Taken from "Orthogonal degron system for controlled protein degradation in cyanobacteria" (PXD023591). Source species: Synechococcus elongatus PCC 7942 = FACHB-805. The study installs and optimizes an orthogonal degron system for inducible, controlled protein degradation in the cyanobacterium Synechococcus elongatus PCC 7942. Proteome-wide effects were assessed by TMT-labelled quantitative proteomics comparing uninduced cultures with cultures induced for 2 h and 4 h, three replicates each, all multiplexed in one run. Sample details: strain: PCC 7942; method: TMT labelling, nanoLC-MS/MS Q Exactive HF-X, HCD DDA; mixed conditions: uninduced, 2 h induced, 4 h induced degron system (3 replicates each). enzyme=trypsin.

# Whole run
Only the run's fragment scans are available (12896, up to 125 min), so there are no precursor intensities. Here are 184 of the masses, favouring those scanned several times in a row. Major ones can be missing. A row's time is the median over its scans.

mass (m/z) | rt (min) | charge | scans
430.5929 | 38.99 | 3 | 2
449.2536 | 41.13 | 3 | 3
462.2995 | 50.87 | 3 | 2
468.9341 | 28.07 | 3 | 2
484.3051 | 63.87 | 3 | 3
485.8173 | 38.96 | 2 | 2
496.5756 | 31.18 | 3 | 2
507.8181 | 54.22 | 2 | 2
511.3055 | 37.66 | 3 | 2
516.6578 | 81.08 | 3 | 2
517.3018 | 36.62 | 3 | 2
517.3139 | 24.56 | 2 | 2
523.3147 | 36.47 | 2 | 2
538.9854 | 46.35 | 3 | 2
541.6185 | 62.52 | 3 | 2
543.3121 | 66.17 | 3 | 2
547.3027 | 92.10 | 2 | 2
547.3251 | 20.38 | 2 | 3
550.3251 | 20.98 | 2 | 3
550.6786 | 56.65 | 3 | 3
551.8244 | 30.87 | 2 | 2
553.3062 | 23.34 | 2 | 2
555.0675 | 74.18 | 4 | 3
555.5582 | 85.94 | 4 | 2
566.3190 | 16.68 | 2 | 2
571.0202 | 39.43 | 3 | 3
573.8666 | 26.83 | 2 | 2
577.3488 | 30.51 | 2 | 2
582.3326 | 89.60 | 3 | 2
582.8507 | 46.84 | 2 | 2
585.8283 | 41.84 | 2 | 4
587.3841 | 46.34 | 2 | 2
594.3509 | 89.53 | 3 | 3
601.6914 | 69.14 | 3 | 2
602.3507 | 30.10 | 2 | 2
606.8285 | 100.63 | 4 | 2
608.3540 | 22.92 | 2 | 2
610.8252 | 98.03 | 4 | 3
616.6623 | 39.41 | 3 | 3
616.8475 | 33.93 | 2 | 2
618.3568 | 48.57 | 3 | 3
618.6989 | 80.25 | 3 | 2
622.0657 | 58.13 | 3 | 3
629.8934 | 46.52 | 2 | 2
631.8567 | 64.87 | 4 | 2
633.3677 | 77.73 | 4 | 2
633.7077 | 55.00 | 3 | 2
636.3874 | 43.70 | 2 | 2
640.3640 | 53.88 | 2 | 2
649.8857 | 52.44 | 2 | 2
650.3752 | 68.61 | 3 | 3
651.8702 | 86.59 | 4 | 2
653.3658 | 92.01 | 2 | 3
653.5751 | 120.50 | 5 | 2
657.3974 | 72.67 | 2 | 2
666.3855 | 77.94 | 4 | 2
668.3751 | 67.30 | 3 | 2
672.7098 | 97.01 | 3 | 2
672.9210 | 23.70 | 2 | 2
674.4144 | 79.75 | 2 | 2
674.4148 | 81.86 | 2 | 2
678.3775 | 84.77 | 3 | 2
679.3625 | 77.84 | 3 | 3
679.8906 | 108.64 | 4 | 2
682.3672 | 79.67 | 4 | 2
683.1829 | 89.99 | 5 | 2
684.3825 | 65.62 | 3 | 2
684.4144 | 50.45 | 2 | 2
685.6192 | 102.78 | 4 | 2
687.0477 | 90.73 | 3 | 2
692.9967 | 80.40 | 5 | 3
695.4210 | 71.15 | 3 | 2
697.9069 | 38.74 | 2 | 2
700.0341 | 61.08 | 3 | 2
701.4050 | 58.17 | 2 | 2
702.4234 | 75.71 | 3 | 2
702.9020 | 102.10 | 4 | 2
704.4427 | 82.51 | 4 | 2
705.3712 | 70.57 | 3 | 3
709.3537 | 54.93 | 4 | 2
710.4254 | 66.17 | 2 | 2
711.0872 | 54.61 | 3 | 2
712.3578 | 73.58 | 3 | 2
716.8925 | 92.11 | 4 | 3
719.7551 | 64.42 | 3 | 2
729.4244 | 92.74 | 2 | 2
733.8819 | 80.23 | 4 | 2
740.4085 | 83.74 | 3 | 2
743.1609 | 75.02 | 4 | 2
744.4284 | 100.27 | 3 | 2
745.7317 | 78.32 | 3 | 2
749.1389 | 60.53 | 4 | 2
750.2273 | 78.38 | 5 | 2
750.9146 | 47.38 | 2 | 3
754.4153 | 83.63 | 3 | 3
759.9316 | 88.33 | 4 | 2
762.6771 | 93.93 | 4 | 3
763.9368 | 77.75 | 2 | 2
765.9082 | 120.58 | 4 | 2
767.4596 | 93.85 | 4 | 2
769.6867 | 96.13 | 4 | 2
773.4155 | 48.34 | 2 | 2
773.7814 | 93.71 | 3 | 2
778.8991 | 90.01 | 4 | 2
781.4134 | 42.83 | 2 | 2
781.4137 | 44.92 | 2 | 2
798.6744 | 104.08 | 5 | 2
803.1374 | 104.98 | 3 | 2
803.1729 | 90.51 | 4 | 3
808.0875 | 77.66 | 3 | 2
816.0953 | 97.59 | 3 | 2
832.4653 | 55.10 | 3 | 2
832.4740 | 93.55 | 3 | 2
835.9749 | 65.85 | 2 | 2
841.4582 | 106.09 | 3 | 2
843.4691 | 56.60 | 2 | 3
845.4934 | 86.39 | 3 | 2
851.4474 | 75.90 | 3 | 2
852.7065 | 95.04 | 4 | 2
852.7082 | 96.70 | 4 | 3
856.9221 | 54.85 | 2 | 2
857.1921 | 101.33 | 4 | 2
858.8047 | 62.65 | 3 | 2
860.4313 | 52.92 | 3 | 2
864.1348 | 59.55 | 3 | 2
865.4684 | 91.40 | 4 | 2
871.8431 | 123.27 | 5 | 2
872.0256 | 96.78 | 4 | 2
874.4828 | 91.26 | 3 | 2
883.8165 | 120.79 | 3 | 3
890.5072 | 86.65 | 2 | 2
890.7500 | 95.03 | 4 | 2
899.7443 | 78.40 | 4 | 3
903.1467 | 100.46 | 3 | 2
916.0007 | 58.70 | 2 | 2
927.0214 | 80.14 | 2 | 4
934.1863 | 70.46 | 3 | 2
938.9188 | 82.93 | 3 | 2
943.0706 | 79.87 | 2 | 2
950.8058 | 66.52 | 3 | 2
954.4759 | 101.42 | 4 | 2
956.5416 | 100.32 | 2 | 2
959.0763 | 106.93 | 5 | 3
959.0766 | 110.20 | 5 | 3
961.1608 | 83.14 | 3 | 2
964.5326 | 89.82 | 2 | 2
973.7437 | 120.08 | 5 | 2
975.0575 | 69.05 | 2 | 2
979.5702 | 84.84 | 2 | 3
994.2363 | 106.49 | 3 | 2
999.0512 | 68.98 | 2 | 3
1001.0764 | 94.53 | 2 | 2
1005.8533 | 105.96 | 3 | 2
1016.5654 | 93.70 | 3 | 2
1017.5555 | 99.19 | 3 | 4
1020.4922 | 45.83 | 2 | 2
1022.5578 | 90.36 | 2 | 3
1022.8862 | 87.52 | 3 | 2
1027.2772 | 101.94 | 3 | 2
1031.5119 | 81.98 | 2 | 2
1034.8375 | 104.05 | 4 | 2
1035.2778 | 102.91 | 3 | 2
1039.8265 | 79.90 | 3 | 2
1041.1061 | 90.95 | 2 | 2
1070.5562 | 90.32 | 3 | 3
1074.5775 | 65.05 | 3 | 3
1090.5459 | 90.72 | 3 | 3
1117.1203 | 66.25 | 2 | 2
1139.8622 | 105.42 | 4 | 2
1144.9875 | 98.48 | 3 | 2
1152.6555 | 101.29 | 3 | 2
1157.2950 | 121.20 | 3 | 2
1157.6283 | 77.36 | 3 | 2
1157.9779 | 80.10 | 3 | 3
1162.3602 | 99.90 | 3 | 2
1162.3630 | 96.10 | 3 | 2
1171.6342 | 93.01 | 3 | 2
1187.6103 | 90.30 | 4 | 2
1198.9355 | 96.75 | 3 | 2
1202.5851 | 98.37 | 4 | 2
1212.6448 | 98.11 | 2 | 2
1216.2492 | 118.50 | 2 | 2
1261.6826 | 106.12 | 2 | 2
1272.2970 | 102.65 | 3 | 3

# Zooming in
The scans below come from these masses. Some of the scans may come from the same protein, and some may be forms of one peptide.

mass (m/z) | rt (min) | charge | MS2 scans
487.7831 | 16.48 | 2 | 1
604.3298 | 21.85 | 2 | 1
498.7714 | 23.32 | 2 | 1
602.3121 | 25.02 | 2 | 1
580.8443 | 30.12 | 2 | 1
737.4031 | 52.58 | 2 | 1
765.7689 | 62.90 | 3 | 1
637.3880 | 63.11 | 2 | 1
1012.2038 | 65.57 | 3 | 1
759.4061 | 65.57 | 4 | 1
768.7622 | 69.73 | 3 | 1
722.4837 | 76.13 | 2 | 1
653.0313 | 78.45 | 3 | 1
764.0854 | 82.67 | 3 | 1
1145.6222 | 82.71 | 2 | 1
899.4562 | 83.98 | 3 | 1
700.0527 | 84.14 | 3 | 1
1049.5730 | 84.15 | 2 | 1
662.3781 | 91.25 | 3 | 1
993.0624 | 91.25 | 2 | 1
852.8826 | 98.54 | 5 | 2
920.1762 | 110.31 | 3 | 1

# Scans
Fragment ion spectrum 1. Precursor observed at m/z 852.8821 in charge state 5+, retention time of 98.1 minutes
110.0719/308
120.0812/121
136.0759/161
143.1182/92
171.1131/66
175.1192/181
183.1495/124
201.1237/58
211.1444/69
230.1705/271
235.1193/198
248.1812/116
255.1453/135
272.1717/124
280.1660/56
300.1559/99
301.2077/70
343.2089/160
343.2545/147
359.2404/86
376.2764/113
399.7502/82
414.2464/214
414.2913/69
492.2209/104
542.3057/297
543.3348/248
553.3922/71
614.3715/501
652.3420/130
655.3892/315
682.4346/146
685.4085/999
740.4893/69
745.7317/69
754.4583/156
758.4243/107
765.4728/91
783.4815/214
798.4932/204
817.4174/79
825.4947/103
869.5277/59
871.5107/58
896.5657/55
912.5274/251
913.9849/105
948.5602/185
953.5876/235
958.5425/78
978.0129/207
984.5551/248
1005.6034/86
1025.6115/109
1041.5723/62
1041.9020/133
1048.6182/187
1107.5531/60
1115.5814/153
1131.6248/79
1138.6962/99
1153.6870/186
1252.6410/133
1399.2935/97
Interpreted peaks: 175.1192 y1; 272.1717 y2; 343.2089 y3; 414.2464 y4; 542.3057 y5; 655.3892 y6; 754.4583 y7; 825.4947 y8; 912.5274 y9; 1025.6115 y10; 1138.6962 y11; 948.5602 y16++; 1048.6182 y18++; 1153.6870 y20++; 1399.2935 y24++; 301.2077 b1; 414.2913 b2; 543.3348 b3; 614.3715 b4; 685.4085 b5; 798.4932 b6; 869.5277 b7; 984.5551 b8; 913.9849 b15++; 978.0129 b16++; 652.3420 b16+++; 1041.5723 b25+++; 255.1453 y2-NH3; 143.1182 int LG-CO; 171.1131 int LG; 183.1495 int PL-CO; 201.1237 int LS; 211.1444 int PL; 235.1193 int HP; 300.1559 int IAD; 492.2209 int PHEQ; 110.0719 imm H; 230.1705 intact tag; 1041.9020 b25+++ M+1
Proposed sequence: (+229.16)-ALEAAIADLTQHPHEQPLSLGIK(+229.16)DDILSAVIQAAPR
Confidence: 99%
Other possibilities: nothing close
Protein: histidine kinase (Synpcc7942_1014, Q31PH5)

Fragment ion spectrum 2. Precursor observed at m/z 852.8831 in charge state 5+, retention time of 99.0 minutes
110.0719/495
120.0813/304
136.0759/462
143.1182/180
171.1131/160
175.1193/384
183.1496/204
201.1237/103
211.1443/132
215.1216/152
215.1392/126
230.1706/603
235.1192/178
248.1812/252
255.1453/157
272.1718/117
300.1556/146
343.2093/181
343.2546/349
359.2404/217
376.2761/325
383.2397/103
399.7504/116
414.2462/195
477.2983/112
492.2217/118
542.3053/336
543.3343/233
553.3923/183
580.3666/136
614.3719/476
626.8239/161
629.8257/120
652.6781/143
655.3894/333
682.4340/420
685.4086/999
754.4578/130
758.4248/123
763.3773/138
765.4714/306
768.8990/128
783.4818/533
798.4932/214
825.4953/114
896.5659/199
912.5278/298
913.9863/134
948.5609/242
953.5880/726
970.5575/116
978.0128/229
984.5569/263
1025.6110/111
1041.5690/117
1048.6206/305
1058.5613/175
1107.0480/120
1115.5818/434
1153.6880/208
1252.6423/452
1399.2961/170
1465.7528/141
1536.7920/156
Same precursor as scan 1. Shared peaks include scan 1's y7, y8, y9, y10, y16++, y18++, y20++ and y24++.
Interpreted peaks: 175.1193 y1; 272.1718 y2; 343.2093 y3; 414.2462 y4; 542.3053 y5; 655.3894 y6; 754.4578 y7; 825.4953 y8; 912.5278 y9; 1025.6110 y10; 948.5609 y16++; 1048.6206 y18++; 1153.6880 y20++; 1399.2961 y24++; 543.3343 b3; 614.3719 b4; 685.4086 b5; 798.4932 b6; 984.5569 b8; 913.9863 b15++; 978.0128 b16++; 1041.5690 b25+++; 255.1453 y2-NH3; 143.1182 int LG-CO; 171.1131 int LG; 183.1496 int PL-CO; 201.1237 int LS; 211.1443 int PL; 215.1392 int LT; 235.1192 int HP; 300.1556 int IAD; 492.2217 int PHEQ; 110.0719 imm H; 230.1706 intact tag
Proposed sequence: (+229.16)-ALEAAIADLTQHPHEQPLSLGIK(+229.16)DDILSAVIQAAPR
Confidence: 98%
Other possibilities: nothing close
Protein: histidine kinase (Synpcc7942_1014, Q31PH5)

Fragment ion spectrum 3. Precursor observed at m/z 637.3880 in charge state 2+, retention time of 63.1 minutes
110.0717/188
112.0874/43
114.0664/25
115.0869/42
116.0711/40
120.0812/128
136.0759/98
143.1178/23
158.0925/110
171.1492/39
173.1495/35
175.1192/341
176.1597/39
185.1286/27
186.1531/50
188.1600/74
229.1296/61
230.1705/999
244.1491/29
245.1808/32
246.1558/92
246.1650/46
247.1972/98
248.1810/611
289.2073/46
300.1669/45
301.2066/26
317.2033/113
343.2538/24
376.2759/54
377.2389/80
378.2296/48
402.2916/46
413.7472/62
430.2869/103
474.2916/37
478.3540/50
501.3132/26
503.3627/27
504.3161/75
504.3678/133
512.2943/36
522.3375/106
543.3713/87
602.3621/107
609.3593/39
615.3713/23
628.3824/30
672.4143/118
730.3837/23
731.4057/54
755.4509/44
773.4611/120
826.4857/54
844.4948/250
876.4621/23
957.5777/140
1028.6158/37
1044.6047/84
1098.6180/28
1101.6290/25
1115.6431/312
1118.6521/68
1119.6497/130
Interpreted peaks: 175.1192 y1; 246.1558 y2; 501.3132 y5; 602.3621 y6; 731.4057 y7; 317.2033 b1; 430.2869 b2; 543.3713 b3; 672.4143 b4; 773.4611 b5; 844.4948 b6; 957.5777 b7; 1028.6158 b8; 158.0925 y1-NH3; 229.1296 y2-NH3; 300.1669 y3-NH3; 413.7472 y8-H2O++; 755.4509 b5-H2O; 826.4857 b6-H2O; 289.2073 a1; 402.2916 a2; 628.3824 prec-H2O++; 112.0874 imm R-NH3; 230.1705 intact tag
Proposed sequence: (+229.16)-SLLETALAAR
Confidence: 99%
Other possibilities: nothing close
Protein: histidine kinase (Synpcc7942_1014, Q31PH5)

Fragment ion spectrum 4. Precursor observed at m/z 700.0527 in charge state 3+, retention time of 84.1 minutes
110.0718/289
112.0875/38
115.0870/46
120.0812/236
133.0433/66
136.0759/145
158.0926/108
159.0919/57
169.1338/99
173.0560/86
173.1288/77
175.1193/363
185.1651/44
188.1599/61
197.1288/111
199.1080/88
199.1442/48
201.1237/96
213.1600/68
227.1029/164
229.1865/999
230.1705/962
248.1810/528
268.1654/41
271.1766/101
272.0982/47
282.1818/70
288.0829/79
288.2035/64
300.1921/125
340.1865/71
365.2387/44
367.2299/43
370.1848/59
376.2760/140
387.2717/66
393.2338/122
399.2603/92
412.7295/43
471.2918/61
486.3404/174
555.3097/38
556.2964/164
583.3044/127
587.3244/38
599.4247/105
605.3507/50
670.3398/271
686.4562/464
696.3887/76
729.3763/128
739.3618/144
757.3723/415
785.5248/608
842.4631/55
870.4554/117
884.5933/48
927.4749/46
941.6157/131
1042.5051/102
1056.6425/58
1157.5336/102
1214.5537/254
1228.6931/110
Interpreted peaks: 175.1193 y1; 288.2035 y2; 387.2717 y3; 486.3404 y4; 599.4247 y5; 686.4562 y6; 785.5248 y7; 884.5933 y8; 941.6157 y9; 1056.6425 y10; 1228.6931 y12; 393.2338 b1; 556.2964 b2; 670.3398 b3; 757.3723 b4; 870.4554 b5; 927.4749 b6; 1042.5051 b7; 1157.5336 b8; 1214.5537 b9; 158.0926 y1-NH3; 271.1766 y2-NH3; 739.3618 b4-H2O; 365.2387 a1; 729.3763 a4; 842.4631 a5; 173.0560 int GD; 173.1288 int SL-CO; 185.1651 int IV-CO; 199.1442 int VV; 201.1237 int SL; 213.1600 int IV; 282.1818 int VSI-H2O; 288.0829 int GDD; 300.1921 int VSI; 399.2603 int VVSI; 112.0875 imm R-NH3; 136.0759 imm Y; 230.1705 intact tag
Proposed sequence: (+229.16)-YYNSLGDDGVVSIVVLR
Confidence: 99%
Other possibilities: nothing close
Protein: histidine kinase (Synpcc7942_1014, Q31PH5)

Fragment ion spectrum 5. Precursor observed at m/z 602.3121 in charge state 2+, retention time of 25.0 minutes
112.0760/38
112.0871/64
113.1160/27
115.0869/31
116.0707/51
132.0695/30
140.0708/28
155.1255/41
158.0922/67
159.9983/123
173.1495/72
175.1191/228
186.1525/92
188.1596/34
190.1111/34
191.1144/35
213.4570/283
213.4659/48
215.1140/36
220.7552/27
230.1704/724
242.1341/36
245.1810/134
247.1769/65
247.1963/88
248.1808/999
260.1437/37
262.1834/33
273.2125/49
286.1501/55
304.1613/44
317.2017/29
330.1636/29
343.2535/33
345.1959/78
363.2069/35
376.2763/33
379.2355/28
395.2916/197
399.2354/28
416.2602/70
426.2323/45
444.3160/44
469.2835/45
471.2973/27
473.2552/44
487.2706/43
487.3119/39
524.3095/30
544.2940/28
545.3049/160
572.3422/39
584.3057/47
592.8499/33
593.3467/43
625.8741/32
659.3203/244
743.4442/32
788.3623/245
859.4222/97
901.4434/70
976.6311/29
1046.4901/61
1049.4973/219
Interpreted peaks: 175.1191 y1; 416.2602 y4; 545.3049 y5; 859.4222 y8; 345.1959 b1; 473.2552 b2; 544.2940 b3; 659.3203 b4; 788.3623 b5; 901.4434 b6; 158.0922 y1-NH3; 215.1140 y2-NH3; 286.1501 y3-NH3; 399.2354 y4-NH3; 317.2017 a1; 112.0871 imm R-NH3; 230.1704 intact tag
Proposed sequence: (+229.16)-DQADELAGR
Confidence: 99%
Other possibilities: nothing close
Protein: histidine kinase (Synpcc7942_1014, Q31PH5)

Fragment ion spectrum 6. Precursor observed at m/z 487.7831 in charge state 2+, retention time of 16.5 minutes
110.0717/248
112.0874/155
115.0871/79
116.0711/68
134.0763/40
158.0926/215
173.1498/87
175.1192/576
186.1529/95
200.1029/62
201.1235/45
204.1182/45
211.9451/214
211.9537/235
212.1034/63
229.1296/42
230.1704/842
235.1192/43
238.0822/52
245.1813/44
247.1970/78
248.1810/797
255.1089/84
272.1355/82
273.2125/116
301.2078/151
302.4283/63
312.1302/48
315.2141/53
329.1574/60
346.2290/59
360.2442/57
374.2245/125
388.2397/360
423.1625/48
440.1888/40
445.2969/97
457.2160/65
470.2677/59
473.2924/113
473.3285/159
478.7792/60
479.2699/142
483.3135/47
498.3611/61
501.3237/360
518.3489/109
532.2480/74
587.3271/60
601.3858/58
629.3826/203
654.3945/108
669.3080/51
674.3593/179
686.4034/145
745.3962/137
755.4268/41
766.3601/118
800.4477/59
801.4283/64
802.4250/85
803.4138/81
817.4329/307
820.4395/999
Interpreted peaks: 175.1192 y1; 587.3271 y5; 674.3593 y6; 301.2078 b1; 388.2397 b2; 501.3237 b3; 629.3826 b4; 686.4034 b5; 800.4477 b6; 158.0926 y1-NH3; 272.1355 y2-NH3; 329.1574 y3-NH3; 457.2160 y4-NH3; 483.3135 b3-H2O; 273.2125 a1; 360.2442 a2; 473.3285 a3; 601.3858 a4; 478.7792 prec-H2O++; 479.2699 prec-NH3++; 112.0874 imm R-NH3; 230.1704 intact tag
Proposed sequence: (+229.16)-ASLQGNR
Confidence: 95%
Other possibilities: nothing close
Protein: histidine kinase (Synpcc7942_1014, Q31PH5)

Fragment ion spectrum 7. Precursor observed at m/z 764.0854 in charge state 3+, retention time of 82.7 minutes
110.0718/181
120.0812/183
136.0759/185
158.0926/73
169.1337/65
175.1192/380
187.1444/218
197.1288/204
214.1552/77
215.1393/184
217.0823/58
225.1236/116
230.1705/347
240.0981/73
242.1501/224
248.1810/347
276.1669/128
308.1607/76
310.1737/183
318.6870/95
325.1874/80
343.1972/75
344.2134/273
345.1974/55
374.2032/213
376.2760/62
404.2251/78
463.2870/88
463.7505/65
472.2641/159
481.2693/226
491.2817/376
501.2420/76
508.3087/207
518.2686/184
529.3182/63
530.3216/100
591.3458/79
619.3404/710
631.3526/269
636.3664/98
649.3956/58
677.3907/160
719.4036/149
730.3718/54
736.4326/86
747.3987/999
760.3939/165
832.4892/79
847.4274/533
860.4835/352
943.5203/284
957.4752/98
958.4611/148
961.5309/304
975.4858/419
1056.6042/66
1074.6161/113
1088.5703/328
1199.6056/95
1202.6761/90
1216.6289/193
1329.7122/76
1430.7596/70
Interpreted peaks: 175.1192 y1; 276.1669 y2; 404.2251 y3; 518.2686 y4; 631.3526 y5; 760.3939 y6; 847.4274 y7; 975.4858 y8; 1088.5703 y9; 1216.6289 y10; 1329.7122 y11; 1430.7596 y12; 344.2134 b1; 491.2817 b2; 619.3404 b3; 747.3987 b4; 860.4835 b5; 961.5309 b6; 1074.6161 b7; 1202.6761 b8; 158.0926 y1-NH3; 501.2420 y4-NH3; 957.4752 y8-H2O; 958.4611 y8-NH3; 1199.6056 y10-NH3; 730.3718 b4-NH3; 943.5203 b6-H2O; 1056.6042 b7-H2O; 463.2870 a2; 591.3458 a3; 719.4036 a4; 832.4892 a5; 187.1444 int IT-CO; 197.1288 int IT-H2O; 214.1552 int QI-CO; 215.1393 int IT; 217.0823 int SE; 242.1501 int QI; 325.1874 int QIT-H2O; 343.1972 int QIT; 120.0812 imm F; 230.1705 intact tag
Proposed sequence: (+229.16)-NFQQITLQLQSELNQTR
Confidence: 99%
Other possibilities: nothing close
Protein: histidine kinase (Synpcc7942_1014, Q31PH5)

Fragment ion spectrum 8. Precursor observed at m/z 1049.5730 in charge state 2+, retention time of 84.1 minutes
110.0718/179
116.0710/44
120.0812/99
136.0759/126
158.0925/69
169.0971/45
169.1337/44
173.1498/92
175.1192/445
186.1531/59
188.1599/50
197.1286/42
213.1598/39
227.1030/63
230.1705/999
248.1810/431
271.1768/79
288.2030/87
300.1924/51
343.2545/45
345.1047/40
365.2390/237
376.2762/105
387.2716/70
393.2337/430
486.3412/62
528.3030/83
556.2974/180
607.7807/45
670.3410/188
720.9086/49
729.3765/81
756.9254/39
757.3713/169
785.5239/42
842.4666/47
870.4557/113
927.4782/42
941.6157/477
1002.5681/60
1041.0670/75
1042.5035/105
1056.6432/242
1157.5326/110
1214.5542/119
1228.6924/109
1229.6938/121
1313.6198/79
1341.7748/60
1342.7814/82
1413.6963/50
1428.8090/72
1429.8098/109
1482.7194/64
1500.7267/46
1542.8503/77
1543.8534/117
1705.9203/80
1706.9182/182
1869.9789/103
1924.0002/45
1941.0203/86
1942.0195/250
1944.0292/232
The same neutral mass as scan 4, in a different charge state and at about the same time. Shared peaks include that scan's y1, y2, y3, y4, y7, y9, y10 and y12.
Interpreted peaks: 175.1192 y1; 288.2030 y2; 387.2716 y3; 486.3412 y4; 785.5239 y7; 941.6157 y9; 1056.6432 y10; 1228.6924 y12; 1341.7748 y13; 1428.8090 y14; 1542.8503 y15; 1705.9203 y16; 393.2337 b1; 556.2974 b2; 670.3410 b3; 757.3713 b4; 870.4557 b5; 927.4782 b6; 1042.5035 b7; 1157.5326 b8; 1214.5542 b9; 1313.6198 b10; 158.0925 y1-NH3; 271.1768 y2-NH3; 365.2390 a1; 528.3030 a2; 729.3765 a4; 842.4666 a5; 1041.0670 prec-NH3++; 213.1598 int IV; 300.1924 int VSI; 345.1047 int GDDG; 136.0759 imm Y; 230.1705 intact tag; 1229.6938 y12 M+1; 1342.7814 y13 M+1; 1429.8098 y14 M+1; 1543.8534 y15 M+1
Proposed sequence: (+229.16)-YYNSLGDDGVVSIVVLR
Confidence: 99%
Other possibilities: nothing close
Protein: histidine kinase (Synpcc7942_1014, Q31PH5)

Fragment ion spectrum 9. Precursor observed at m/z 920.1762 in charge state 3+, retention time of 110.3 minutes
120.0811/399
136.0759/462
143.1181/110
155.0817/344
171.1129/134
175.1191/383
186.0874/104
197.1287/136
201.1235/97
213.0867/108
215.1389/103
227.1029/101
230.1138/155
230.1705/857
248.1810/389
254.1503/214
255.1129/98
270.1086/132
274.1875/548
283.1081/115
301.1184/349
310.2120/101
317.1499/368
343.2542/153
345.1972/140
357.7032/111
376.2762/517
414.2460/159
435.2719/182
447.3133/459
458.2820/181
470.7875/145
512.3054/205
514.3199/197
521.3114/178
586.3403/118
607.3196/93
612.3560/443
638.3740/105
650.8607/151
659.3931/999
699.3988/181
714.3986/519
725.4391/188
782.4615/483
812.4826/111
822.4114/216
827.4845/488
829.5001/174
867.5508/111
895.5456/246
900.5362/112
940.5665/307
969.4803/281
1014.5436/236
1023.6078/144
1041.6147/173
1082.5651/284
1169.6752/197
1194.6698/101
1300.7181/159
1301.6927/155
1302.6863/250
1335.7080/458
Interpreted peaks: 376.2762 y1; 447.3133 y2; 659.3931 y4; 829.5001 y6; 900.5362 y7; 586.3403 b3; 714.3986 b4; 827.4845 b5; 940.5665 b6; 1041.6147 b7; 1169.6752 b8; 1300.7181 b9; 1014.5436 y17-NH3++; 1023.6078 b7-H2O; 230.1705 intact tag
Proposed sequence: (+229.16)-ENLQLLTQMIGQMEAGLPDAK(+229.16)
Confidence: 90%
Other possibilities: nothing close
Protein: histidine kinase (Synpcc7942_1014, Q31PH5)

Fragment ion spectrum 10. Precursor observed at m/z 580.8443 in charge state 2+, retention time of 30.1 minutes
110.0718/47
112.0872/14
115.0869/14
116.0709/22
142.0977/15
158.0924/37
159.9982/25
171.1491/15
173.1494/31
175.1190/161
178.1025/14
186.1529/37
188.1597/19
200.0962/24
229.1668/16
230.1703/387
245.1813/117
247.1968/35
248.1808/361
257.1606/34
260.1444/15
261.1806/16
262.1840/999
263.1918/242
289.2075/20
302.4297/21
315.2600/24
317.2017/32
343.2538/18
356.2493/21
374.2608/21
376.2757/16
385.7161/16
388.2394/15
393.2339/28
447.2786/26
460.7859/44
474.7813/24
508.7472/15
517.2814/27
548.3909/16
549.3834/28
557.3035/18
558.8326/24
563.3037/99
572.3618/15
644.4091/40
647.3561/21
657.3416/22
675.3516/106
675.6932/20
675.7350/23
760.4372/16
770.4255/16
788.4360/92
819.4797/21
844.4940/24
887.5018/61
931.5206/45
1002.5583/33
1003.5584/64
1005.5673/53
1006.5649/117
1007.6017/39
Interpreted peaks: 175.1190 y1; 644.4091 y6; 844.4940 y8; 317.2017 b1; 388.2394 b2; 517.2814 b3; 675.3516 b5; 788.4360 b6; 887.5018 b7; 158.0924 y1-NH3; 257.1606 y2-NH3; 657.3416 b5-H2O; 770.4255 b6-H2O; 289.2075 a1; 647.3561 a5; 760.4372 a6; 112.0872 imm R-NH3; 230.1703 intact tag
Proposed sequence: (+229.16)-SAEGTLVVR
Confidence: 99%
Other possibilities: nothing close
Protein: histidine kinase (Synpcc7942_1014, Q31PH5)

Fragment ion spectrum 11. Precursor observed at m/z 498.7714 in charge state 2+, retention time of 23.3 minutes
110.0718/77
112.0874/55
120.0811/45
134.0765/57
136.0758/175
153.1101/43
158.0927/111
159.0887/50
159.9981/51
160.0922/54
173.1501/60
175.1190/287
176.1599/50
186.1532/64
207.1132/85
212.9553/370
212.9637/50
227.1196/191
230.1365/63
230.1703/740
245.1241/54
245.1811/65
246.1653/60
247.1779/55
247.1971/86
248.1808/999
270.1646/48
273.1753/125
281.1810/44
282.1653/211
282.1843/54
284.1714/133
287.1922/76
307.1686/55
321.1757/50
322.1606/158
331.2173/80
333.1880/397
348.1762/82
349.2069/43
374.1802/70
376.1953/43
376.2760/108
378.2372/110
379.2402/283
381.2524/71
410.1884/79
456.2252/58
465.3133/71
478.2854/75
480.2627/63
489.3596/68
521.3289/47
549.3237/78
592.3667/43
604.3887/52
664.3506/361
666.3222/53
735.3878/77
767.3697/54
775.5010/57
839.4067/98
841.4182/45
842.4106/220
Interpreted peaks: 175.1190 y1; 333.1880 y3; 666.3222 y6; 331.2173 b1; 478.2854 b2; 549.3237 b3; 664.3506 b4; 735.3878 b5; 158.0927 y1-NH3; 245.1241 y2-NH3; 521.3289 a3; 112.0874 imm R-NH3; 120.0811 imm F; 230.1703 intact tag
Proposed sequence: (+229.16)-TFADASR
Confidence: 99%
Other possibilities: nothing close
Protein: histidine kinase (Synpcc7942_1014, Q31PH5)

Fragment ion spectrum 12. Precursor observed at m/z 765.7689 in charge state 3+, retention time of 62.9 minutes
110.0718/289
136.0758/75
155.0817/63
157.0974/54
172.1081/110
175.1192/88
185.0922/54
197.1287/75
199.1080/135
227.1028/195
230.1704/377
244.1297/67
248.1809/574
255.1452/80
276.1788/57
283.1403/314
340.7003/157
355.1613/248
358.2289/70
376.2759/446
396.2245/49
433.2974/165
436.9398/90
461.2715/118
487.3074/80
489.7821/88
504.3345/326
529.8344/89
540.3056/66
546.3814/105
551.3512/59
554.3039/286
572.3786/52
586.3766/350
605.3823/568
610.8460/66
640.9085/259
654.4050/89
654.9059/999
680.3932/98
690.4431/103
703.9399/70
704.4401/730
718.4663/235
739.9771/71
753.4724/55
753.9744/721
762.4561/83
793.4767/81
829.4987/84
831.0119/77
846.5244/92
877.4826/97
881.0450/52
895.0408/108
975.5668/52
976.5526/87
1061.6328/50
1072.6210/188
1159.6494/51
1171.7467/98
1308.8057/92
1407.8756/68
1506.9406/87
Interpreted peaks: 376.2759 y1; 433.2974 y2; 546.3814 y3; 762.4561 y5; 877.4826 y6; 976.5526 y7; 551.3512 b3; 276.1788 b3++; 680.3932 b4; 340.7003 b4++; 793.4767 b5; 461.2715 b6++; 489.7821 b7++; 554.3039 b8++; 610.8460 b9++; 110.0718 imm H; 230.1704 intact tag
Proposed sequence: (+229.16)-ALHEIQGEIVVDSELGK(+229.16)
Confidence: 99%
Other possibilities: nothing close
Protein: histidine kinase (Synpcc7942_1014, Q31PH5)

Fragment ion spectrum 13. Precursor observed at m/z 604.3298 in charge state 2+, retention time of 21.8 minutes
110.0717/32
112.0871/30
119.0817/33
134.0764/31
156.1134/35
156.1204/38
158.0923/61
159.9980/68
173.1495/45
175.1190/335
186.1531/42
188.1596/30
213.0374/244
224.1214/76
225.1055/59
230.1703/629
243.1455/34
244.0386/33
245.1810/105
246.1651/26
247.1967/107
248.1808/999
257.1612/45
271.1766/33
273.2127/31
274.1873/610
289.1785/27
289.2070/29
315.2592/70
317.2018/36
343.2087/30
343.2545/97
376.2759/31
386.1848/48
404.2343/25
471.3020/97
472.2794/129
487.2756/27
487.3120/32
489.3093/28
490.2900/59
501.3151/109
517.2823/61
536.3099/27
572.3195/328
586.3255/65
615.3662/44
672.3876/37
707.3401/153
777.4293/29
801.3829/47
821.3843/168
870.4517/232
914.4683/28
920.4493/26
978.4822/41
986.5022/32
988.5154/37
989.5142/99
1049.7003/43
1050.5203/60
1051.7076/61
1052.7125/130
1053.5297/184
Interpreted peaks: 175.1190 y1; 501.3151 y4; 317.2018 b1; 404.2343 b2; 707.3401 b5; 821.3843 b6; 920.4493 b7; 158.0923 y1-NH3; 271.1766 y2-NH3; 487.2756 b3-H2O; 289.2070 a1; 112.0871 imm R-NH3; 230.1703 intact tag
Proposed sequence: (+229.16)-SSTSDNVLR
Confidence: 99%
Other possibilities: nothing close
Protein: histidine kinase (Synpcc7942_1014, Q31PH5)

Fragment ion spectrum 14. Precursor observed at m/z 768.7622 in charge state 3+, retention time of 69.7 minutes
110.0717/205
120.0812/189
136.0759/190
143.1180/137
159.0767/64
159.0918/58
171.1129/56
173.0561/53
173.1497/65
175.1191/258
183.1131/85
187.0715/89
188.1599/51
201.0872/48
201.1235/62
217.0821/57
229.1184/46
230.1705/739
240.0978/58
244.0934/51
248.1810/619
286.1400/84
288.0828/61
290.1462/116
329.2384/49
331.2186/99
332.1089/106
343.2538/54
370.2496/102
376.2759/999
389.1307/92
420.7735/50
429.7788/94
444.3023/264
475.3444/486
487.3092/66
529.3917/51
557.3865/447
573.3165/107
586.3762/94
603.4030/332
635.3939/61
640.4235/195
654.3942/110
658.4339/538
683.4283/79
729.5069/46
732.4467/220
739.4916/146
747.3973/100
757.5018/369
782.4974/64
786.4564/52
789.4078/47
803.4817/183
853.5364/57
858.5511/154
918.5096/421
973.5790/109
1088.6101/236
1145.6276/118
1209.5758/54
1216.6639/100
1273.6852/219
Interpreted peaks: 376.2759 y1; 475.3444 y2; 603.4030 y3; 732.4467 y4; 803.4817 y5; 918.5096 y6; 331.2186 b1; 444.3023 b2; 557.3865 b3; 658.4339 b4; 757.5018 b5; 858.5511 b6; 973.5790 b7; 1088.6101 b8; 1145.6276 b9; 1216.6639 b10; 1273.6852 b11; 586.3762 y3-NH3; 786.4564 y5-NH3; 640.4235 b4-H2O; 739.4916 b5-H2O; 529.3917 a3; 729.5069 a5; 143.1180 int GI-CO; 159.0767 int DA-CO; 171.1129 int GI; 173.0561 int DG; 183.1131 int TV-H2O; 187.0715 int DA; 201.0872 int AE; 201.1235 int TV; 217.0821 int TD; 229.1184 int ID; 244.0934 int DGA; 286.1400 int GID; 288.0828 int DDG; 332.1089 int TDD; 389.1307 int TDDG; 230.1705 intact tag
Proposed sequence: (+229.16)-TLITVTDDGAGIDAEQVK(+229.16)
Confidence: 99%
Other possibilities: nothing close
Protein: histidine kinase (Synpcc7942_1014, Q31PH5)

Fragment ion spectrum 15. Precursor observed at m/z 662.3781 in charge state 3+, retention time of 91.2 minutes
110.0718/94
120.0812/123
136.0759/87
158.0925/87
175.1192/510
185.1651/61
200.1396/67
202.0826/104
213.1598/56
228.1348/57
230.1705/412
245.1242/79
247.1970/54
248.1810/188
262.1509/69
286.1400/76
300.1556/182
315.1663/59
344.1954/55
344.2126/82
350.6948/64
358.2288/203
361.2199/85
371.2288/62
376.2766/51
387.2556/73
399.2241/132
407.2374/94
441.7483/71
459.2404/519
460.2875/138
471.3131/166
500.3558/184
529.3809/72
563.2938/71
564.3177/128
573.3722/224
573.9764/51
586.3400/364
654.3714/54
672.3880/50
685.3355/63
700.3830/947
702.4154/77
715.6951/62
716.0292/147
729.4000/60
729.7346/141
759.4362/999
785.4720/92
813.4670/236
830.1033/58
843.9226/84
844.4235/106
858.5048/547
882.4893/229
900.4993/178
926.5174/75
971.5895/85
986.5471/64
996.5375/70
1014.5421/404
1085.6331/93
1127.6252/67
Interpreted peaks: 175.1192 y1; 262.1509 y2; 361.2199 y3; 460.2875 y4; 573.3722 y5; 702.4154 y6; 759.4362 y7; 858.5048 y8; 971.5895 y9; 1085.6331 y10; 358.2288 b1; 471.3131 b2; 586.3400 b3; 700.3830 b4; 813.4670 b5; 900.4993 b6; 1014.5421 b7; 1127.6252 b8; 158.0925 y1-NH3; 245.1242 y2-NH3; 344.1954 y3-NH3; 882.4893 b6-H2O; 996.5375 b7-H2O; 672.3880 a4; 785.4720 a5; 986.5471 a7; 185.1651 int LV-CO; 200.1396 int NL-CO; 202.0826 int SN; 213.1598 int LV; 228.1348 int NL; 286.1400 int VGE; 300.1556 int GEI; 315.1663 int NLS; 399.2241 int LVGE; 230.1705 intact tag
Proposed sequence: (+229.16)-QLDNLSNLVGEIVVSR
Confidence: 99%
Other possibilities: nothing close
Protein: histidine kinase (Synpcc7942_1014, Q31PH5)

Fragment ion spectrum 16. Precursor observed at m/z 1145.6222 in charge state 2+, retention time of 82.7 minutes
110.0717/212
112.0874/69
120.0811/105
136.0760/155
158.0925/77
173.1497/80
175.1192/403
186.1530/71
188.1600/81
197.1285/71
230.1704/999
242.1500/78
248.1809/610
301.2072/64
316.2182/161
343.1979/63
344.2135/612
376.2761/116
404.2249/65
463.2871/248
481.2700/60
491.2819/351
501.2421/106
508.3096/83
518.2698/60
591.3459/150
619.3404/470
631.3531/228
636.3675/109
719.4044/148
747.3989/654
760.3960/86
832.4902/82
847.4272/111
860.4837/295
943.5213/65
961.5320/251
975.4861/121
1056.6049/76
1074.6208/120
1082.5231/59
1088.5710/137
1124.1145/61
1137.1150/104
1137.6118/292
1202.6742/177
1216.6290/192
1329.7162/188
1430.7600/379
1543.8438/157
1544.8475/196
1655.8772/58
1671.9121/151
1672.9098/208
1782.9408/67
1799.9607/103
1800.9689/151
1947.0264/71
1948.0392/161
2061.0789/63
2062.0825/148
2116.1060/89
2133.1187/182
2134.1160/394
The same neutral mass as scan 7, at another charge and at about the same time. Shared peaks include scan 7's y5, y6, y7, y8, y9, y10, y11 and y12.
Interpreted peaks: 175.1192 y1; 404.2249 y3; 518.2698 y4; 631.3531 y5; 760.3960 y6; 847.4272 y7; 975.4861 y8; 1088.5710 y9; 1216.6290 y10; 1329.7162 y11; 1430.7600 y12; 1543.8438 y13; 1671.9121 y14; 1799.9607 y15; 1947.0264 y16; 344.2135 b1; 491.2819 b2; 619.3404 b3; 747.3989 b4; 860.4837 b5; 961.5320 b6; 1074.6208 b7; 1202.6742 b8; 158.0925 y1-NH3; 501.2421 y4-NH3; 1782.9408 y15-NH3; 943.5213 b6-H2O; 1056.6049 b7-H2O; 316.2182 a1; 463.2871 a2; 591.3459 a3; 719.4044 a4; 832.4902 a5; 1137.1150 prec-NH3++; 242.1500 int QI; 343.1979 int QIT; 112.0874 imm R-NH3; 120.0811 imm F; 230.1704 intact tag; 1544.8475 y13 M+1; 1672.9098 y14 M+1; 1800.9689 y15 M+1; 1948.0392 y16 M+1
Proposed sequence: (+229.16)-NFQQITLQLQSELNQTR
Confidence: 99%
Other possibilities: nothing close
Protein: histidine kinase (Synpcc7942_1014, Q31PH5)

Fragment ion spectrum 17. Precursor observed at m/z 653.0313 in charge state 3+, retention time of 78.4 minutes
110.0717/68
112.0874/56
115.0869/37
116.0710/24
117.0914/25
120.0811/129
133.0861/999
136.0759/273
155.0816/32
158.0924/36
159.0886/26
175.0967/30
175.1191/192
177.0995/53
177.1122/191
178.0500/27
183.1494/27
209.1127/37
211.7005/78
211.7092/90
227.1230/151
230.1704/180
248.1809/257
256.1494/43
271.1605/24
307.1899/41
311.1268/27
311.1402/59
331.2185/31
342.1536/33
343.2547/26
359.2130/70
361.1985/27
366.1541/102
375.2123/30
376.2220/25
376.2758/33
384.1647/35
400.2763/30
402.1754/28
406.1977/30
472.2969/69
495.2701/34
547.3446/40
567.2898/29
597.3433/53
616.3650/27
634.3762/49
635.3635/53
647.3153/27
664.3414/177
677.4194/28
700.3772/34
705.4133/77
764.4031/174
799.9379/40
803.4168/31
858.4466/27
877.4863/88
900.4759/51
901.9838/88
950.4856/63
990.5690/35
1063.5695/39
Interpreted peaks: 175.1191 y1; 567.2898 y5; 664.3414 y6; 597.3433 y10++; 799.9379 y13++; 359.2130 b1; 472.2969 b2; 635.3635 b3; 764.4031 b4; 877.4863 b5; 990.5690 b6; 158.0924 y1-NH3; 647.3153 y6-NH3; 803.4168 y7-NH3; 950.4856 y8-NH3; 1063.5695 y9-NH3; 331.2185 a1; 406.1977 int IYE; 112.0874 imm R-NH3; 120.0811 imm F; 136.0759 imm Y; 230.1704 intact tag
Proposed sequence: (+229.16)-EIYELLFRPGFSTR
Confidence: 99%
Other possibilities: nothing close
Protein: histidine kinase (Synpcc7942_1014, Q31PH5)

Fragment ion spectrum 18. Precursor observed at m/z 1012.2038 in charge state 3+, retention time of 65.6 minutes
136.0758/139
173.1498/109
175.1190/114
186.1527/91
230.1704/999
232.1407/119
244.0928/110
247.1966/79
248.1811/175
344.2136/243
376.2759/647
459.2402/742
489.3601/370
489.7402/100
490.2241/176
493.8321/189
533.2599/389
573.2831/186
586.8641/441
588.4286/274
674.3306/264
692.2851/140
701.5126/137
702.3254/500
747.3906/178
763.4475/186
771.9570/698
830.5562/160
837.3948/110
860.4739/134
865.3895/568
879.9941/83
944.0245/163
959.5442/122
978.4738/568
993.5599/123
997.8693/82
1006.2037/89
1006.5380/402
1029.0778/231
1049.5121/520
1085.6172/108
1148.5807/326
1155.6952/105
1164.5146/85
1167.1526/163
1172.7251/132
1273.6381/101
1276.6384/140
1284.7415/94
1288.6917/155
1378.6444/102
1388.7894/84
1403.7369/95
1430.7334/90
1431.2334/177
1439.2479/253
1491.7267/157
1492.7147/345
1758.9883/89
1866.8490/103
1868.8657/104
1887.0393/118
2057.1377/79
Interpreted peaks: 376.2759 y1; 489.3601 y2; 588.4286 y3; 701.5126 y4; 830.5562 y5; 493.8321 y6++; 1172.7251 y8; 586.8641 y8++; 771.9570 y11++; 1758.9883 y13; 879.9941 y13++; 1887.0393 y14; 944.0245 y14++; 993.5599 y15++; 2057.1377 y16; 1029.0778 y16++; 1085.6172 y17++; 1167.1526 y18++; 1288.6917 y20++; 344.2136 b1; 459.2402 b2; 573.2831 b3; 702.3254 b4; 865.3895 b5; 978.4738 b6; 1049.5121 b7; 1148.5807 b8; 1276.6384 b9; 1492.7147 b11; 1273.6381 b20++; 1155.6952 y8-NH3; 1284.7415 y9-NH3; 763.4475 y11-NH3++; 674.3306 a4; 837.3948 a5; 1006.2037 prec-H2O+++; 1006.5380 prec-NH3+++; 244.0928 int NE; 136.0758 imm Y; 230.1704 intact tag
Proposed sequence: (+229.16)-NDNEYLAVQTDQIEGEREIVIK(+229.16)
Confidence: 99%
Other possibilities: nothing close
Protein: histidine kinase (Synpcc7942_1014, Q31PH5)
Likely co-fragmented peptide: (+229.16)-GMDITIVTSANSDEEGR (2+, m/z 1012.49): 175.1190 y1; 232.1407 y2; 490.2241 y4; 533.2599 b3; 692.2851 y6; 747.3906 b5; 860.4739 b6; 959.5442 b7; 1164.5146 y11; 1378.6444 y13; 1491.7267 y14

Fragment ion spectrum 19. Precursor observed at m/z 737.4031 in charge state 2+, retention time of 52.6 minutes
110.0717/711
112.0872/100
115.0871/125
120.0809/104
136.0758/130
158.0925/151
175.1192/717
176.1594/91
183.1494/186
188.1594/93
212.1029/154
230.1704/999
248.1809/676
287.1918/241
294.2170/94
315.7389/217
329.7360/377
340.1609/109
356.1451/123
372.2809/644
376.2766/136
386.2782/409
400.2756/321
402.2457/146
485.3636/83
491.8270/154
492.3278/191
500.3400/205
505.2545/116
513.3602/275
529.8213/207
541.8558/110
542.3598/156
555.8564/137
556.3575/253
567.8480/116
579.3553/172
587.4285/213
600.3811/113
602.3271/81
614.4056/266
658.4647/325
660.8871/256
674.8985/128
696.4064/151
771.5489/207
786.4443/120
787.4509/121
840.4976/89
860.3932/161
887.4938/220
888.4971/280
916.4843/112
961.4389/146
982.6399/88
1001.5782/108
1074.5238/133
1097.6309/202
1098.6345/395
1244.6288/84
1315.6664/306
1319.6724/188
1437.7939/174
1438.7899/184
Interpreted peaks: 175.1192 y1; 505.2545 y5; 860.3932 y8; 961.4389 y9; 1074.5238 y10; 287.1918 b1; 400.2756 b2; 513.3602 b3; 614.4056 b4; 840.4976 b6; 158.0925 y1-NH3; 372.2809 a2; 485.3636 a3; 356.1451 int PEE; 112.0872 imm R-NH3; 230.1704 intact tag
Proposed sequence: (+229.16)-GLITPEEAAGMR
Confidence: 99%
Other possibilities: nothing close
Protein: histidine kinase (Synpcc7942_1014, Q31PH5)
Likely co-fragmented peptide: (+229.16)-K(+229.16)AIPNQPLTGEALLQR (3+, m/z 736.45): 600.3811 y5; 658.4647 b2; 771.5489 b3; 786.4443 y7; 887.4938 y8; 982.6399 b5; 1097.6309 y10

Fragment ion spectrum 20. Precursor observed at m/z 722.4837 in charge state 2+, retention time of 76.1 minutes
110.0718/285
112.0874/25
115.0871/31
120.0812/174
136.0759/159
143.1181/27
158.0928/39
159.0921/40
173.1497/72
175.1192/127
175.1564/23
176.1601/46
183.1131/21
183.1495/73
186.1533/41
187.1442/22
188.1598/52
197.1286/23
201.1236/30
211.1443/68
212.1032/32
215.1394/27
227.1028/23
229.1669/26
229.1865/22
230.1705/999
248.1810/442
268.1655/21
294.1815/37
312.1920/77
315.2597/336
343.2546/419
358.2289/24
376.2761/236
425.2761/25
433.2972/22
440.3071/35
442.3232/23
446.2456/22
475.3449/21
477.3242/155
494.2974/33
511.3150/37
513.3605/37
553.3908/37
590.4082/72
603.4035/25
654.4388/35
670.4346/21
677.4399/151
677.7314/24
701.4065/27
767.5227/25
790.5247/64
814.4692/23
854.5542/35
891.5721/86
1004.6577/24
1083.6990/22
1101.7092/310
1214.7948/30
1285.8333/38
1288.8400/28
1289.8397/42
Interpreted peaks: 376.2761 y1; 477.3242 y2; 590.4082 y3; 677.4399 y4; 790.5247 y5; 891.5721 y6; 1004.6577 y7; 1101.7092 y8; 343.2546 b1; 440.3071 b2; 553.3908 b3; 654.4388 b4; 767.5227 b5; 854.5542 b6; 1083.6990 y8-H2O; 315.2597 a1; 294.1815 int PLT-H2O; 312.1920 int PLT; 425.2761 int PLTL; 230.1705 intact tag
Proposed sequence: (+229.16)-LPLTLSITK(+229.16)
Confidence: 99%
Other possibilities: nothing close
Protein: histidine kinase (Synpcc7942_1014, Q31PH5)

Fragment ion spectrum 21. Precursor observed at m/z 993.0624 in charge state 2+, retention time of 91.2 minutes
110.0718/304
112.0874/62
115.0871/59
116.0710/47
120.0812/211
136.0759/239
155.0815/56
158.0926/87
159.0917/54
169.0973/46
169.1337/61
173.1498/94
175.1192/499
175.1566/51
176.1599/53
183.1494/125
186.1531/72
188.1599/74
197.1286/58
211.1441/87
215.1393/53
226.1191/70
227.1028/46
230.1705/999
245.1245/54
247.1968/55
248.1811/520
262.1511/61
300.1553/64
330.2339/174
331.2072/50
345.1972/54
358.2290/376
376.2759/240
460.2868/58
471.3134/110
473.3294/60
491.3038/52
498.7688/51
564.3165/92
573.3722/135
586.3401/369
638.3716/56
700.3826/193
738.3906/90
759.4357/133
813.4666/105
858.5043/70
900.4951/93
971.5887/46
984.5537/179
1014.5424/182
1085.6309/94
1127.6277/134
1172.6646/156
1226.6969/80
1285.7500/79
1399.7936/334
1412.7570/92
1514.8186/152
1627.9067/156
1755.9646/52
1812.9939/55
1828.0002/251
Same neutral mass as scan 15, in a different charge state and at about the same time. The peaks in common include scan 15's y1, y2, y4, y5, y7, y8, y9 and y10.
Interpreted peaks: 175.1192 y1; 262.1511 y2; 460.2868 y4; 573.3722 y5; 759.4357 y7; 858.5043 y8; 971.5887 y9; 1085.6309 y10; 1172.6646 y11; 1285.7500 y12; 1399.7936 y13; 1514.8186 y14; 1627.9067 y15; 358.2290 b1; 471.3134 b2; 586.3401 b3; 700.3826 b4; 813.4666 b5; 900.4951 b6; 1014.5424 b7; 1127.6277 b8; 1226.6969 b9; 1412.7570 b11; 158.0926 y1-NH3; 245.1245 y2-NH3; 330.2339 a1; 984.5537 prec-NH3++; 300.1553 int GEI; 112.0874 imm R-NH3; 230.1705 intact tag
Proposed sequence: (+229.16)-QLDNLSNLVGEIVVSR
Confidence: 99%
Other possibilities: nothing close
Protein: histidine kinase (Synpcc7942_1014, Q31PH5)

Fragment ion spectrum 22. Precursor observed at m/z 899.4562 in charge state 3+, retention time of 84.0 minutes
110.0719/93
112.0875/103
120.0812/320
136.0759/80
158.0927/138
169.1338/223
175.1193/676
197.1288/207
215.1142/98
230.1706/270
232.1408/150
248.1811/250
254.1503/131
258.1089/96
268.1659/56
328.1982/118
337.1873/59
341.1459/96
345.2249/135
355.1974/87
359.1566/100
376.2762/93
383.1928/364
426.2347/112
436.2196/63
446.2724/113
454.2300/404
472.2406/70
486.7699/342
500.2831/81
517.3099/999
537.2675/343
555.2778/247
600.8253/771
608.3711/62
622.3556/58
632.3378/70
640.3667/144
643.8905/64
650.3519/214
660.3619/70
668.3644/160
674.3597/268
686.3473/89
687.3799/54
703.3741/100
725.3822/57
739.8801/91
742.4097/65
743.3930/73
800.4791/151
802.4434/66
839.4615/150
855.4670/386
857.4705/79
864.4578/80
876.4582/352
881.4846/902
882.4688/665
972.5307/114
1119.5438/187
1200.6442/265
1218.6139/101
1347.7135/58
Interpreted peaks: 175.1193 y1; 517.3099 y4; 632.3378 y5; 876.4582 y7; 1119.5438 y9; 1218.6139 y10; 972.5307 b7; 486.7699 b7++; 1200.6442 b9; 600.8253 b9++; 1347.7135 b10; 674.3597 b10++; 739.8801 b11++; 158.0927 y1-NH3; 500.2831 y4-NH3; 341.1459 int NEP; 359.1566 int EAAS; 112.0875 imm R-NH3; 120.0812 imm F; 230.1706 intact tag
Proposed sequence: (+229.16)-LREAASDIDFMVNEPFDQLTR
Confidence: 90%
Other possibilities: nothing close
Protein: histidine kinase (Synpcc7942_1014, Q31PH5)

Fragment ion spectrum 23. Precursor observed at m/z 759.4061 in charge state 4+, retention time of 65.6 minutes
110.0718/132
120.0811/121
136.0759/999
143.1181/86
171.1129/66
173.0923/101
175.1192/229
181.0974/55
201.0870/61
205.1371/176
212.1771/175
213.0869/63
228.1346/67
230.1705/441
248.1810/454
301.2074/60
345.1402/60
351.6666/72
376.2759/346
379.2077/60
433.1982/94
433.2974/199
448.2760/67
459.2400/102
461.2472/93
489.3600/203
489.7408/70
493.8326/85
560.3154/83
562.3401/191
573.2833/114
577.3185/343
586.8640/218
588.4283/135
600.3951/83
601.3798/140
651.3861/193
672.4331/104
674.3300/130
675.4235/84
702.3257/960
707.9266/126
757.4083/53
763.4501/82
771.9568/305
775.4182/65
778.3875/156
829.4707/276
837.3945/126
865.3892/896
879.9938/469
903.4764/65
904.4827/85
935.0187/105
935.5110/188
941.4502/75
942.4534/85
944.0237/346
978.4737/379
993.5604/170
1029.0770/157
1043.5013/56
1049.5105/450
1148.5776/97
The same neutral mass as scan 18, at another charge and at about the same time. Shared peaks include scan 18's y3, y6++, y8++, y11++, y13++, y14++, y15++ and y16++.
Interpreted peaks: 376.2759 y1; 489.3600 y2; 588.4283 y3; 493.8326 y6++; 586.8640 y8++; 651.3861 y9++; 707.9266 y10++; 771.9568 y11++; 829.4707 y12++; 879.9938 y13++; 944.0237 y14++; 993.5604 y15++; 1029.0770 y16++; 459.2400 b2; 573.2833 b3; 702.3257 b4; 865.3892 b5; 978.4737 b6; 1049.5105 b7; 1148.5776 b8; 763.4501 y11-NH3++; 935.0187 y14-H2O++; 935.5110 y14-NH3++; 674.3300 a4; 837.3945 a5; 143.1181 int AV-CO; 171.1129 int AV; 228.1346 int VQ; 345.1402 int QTD; 136.0759 imm Y; 230.1705 intact tag
Proposed sequence: (+229.16)-NDNEYLAVQTDQIEGEREIVIK(+229.16)
Confidence: 99%
Other possibilities: nothing close
Protein: histidine kinase (Synpcc7942_1014, Q31PH5)
Likely co-fragmented peptide: (+229.16)-AFEPTQAEETYSMVTANR (3+, m/z 758.70): 175.1192 y1; 448.2760 b2; 461.2472 y4; 560.3154 y5; 577.3185 b3; 775.4182 b5; 778.3875 y7; 903.4764 b6; 941.4502 y8

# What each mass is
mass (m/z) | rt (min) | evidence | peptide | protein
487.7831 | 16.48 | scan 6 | (+229.16)-ASLQGNR | histidine kinase (Q31PH5)
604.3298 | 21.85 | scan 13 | (+229.16)-SSTSDNVLR | histidine kinase (Q31PH5)
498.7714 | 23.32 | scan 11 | (+229.16)-TFADASR | histidine kinase (Q31PH5)
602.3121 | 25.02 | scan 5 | (+229.16)-DQADELAGR | histidine kinase (Q31PH5)
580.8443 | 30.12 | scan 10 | (+229.16)-SAEGTLVVR | histidine kinase (Q31PH5)
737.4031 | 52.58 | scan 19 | (+229.16)-GLITPEEAAGMR | histidine kinase (Q31PH5)
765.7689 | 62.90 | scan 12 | (+229.16)-ALHEIQGEIVVDSELGK(+229.16) | histidine kinase (Q31PH5)
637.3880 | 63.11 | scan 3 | (+229.16)-SLLETALAAR | histidine kinase (Q31PH5)
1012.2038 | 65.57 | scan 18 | (+229.16)-NDNEYLAVQTDQIEGEREIVIK(+229.16) | histidine kinase (Q31PH5)
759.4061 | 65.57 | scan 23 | (+229.16)-NDNEYLAVQTDQIEGEREIVIK(+229.16) | histidine kinase (Q31PH5)
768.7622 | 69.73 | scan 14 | (+229.16)-TLITVTDDGAGIDAEQVK(+229.16) | histidine kinase (Q31PH5)
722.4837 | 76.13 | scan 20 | (+229.16)-LPLTLSITK(+229.16) | histidine kinase (Q31PH5)
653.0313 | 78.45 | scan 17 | (+229.16)-EIYELLFRPGFSTR | histidine kinase (Q31PH5)
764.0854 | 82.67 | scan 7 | (+229.16)-NFQQITLQLQSELNQTR | histidine kinase (Q31PH5)
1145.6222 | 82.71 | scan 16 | (+229.16)-NFQQITLQLQSELNQTR | histidine kinase (Q31PH5)
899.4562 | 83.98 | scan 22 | (+229.16)-LREAASDIDFMVNEPFDQLTR | histidine kinase (Q31PH5)
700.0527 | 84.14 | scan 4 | (+229.16)-YYNSLGDDGVVSIVVLR | histidine kinase (Q31PH5)
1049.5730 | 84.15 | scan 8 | (+229.16)-YYNSLGDDGVVSIVVLR | histidine kinase (Q31PH5)
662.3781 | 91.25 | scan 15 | (+229.16)-QLDNLSNLVGEIVVSR | histidine kinase (Q31PH5)
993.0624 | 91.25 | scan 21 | (+229.16)-QLDNLSNLVGEIVVSR | histidine kinase (Q31PH5)
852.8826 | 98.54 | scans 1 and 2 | (+229.16)-ALEAAIADLTQHPHEQPLSLGIK(+229.16)DDILSAVIQAAPR | histidine kinase (Q31PH5)
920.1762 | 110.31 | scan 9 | (+229.16)-ENLQLLTQMIGQMEAGLPDAK(+229.16) | histidine kinase (Q31PH5)

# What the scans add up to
- Scans 1, 2, 3, 4, 5, 6, 7, 8, 9, 10, 11, 12, 13, 14, 15, 16, 17, 18, 19, 20, 21, 22 and 23: 18 peptides of histidine kinase (Synpcc7942_1014, Q31PH5). These scans cover residues 2-10, 19-46, 231-266, 301-316, 354-363, 411-448, 521-554, 561-572, 575-597, 607-623, 631-639 and 705-743 of its 928 residues.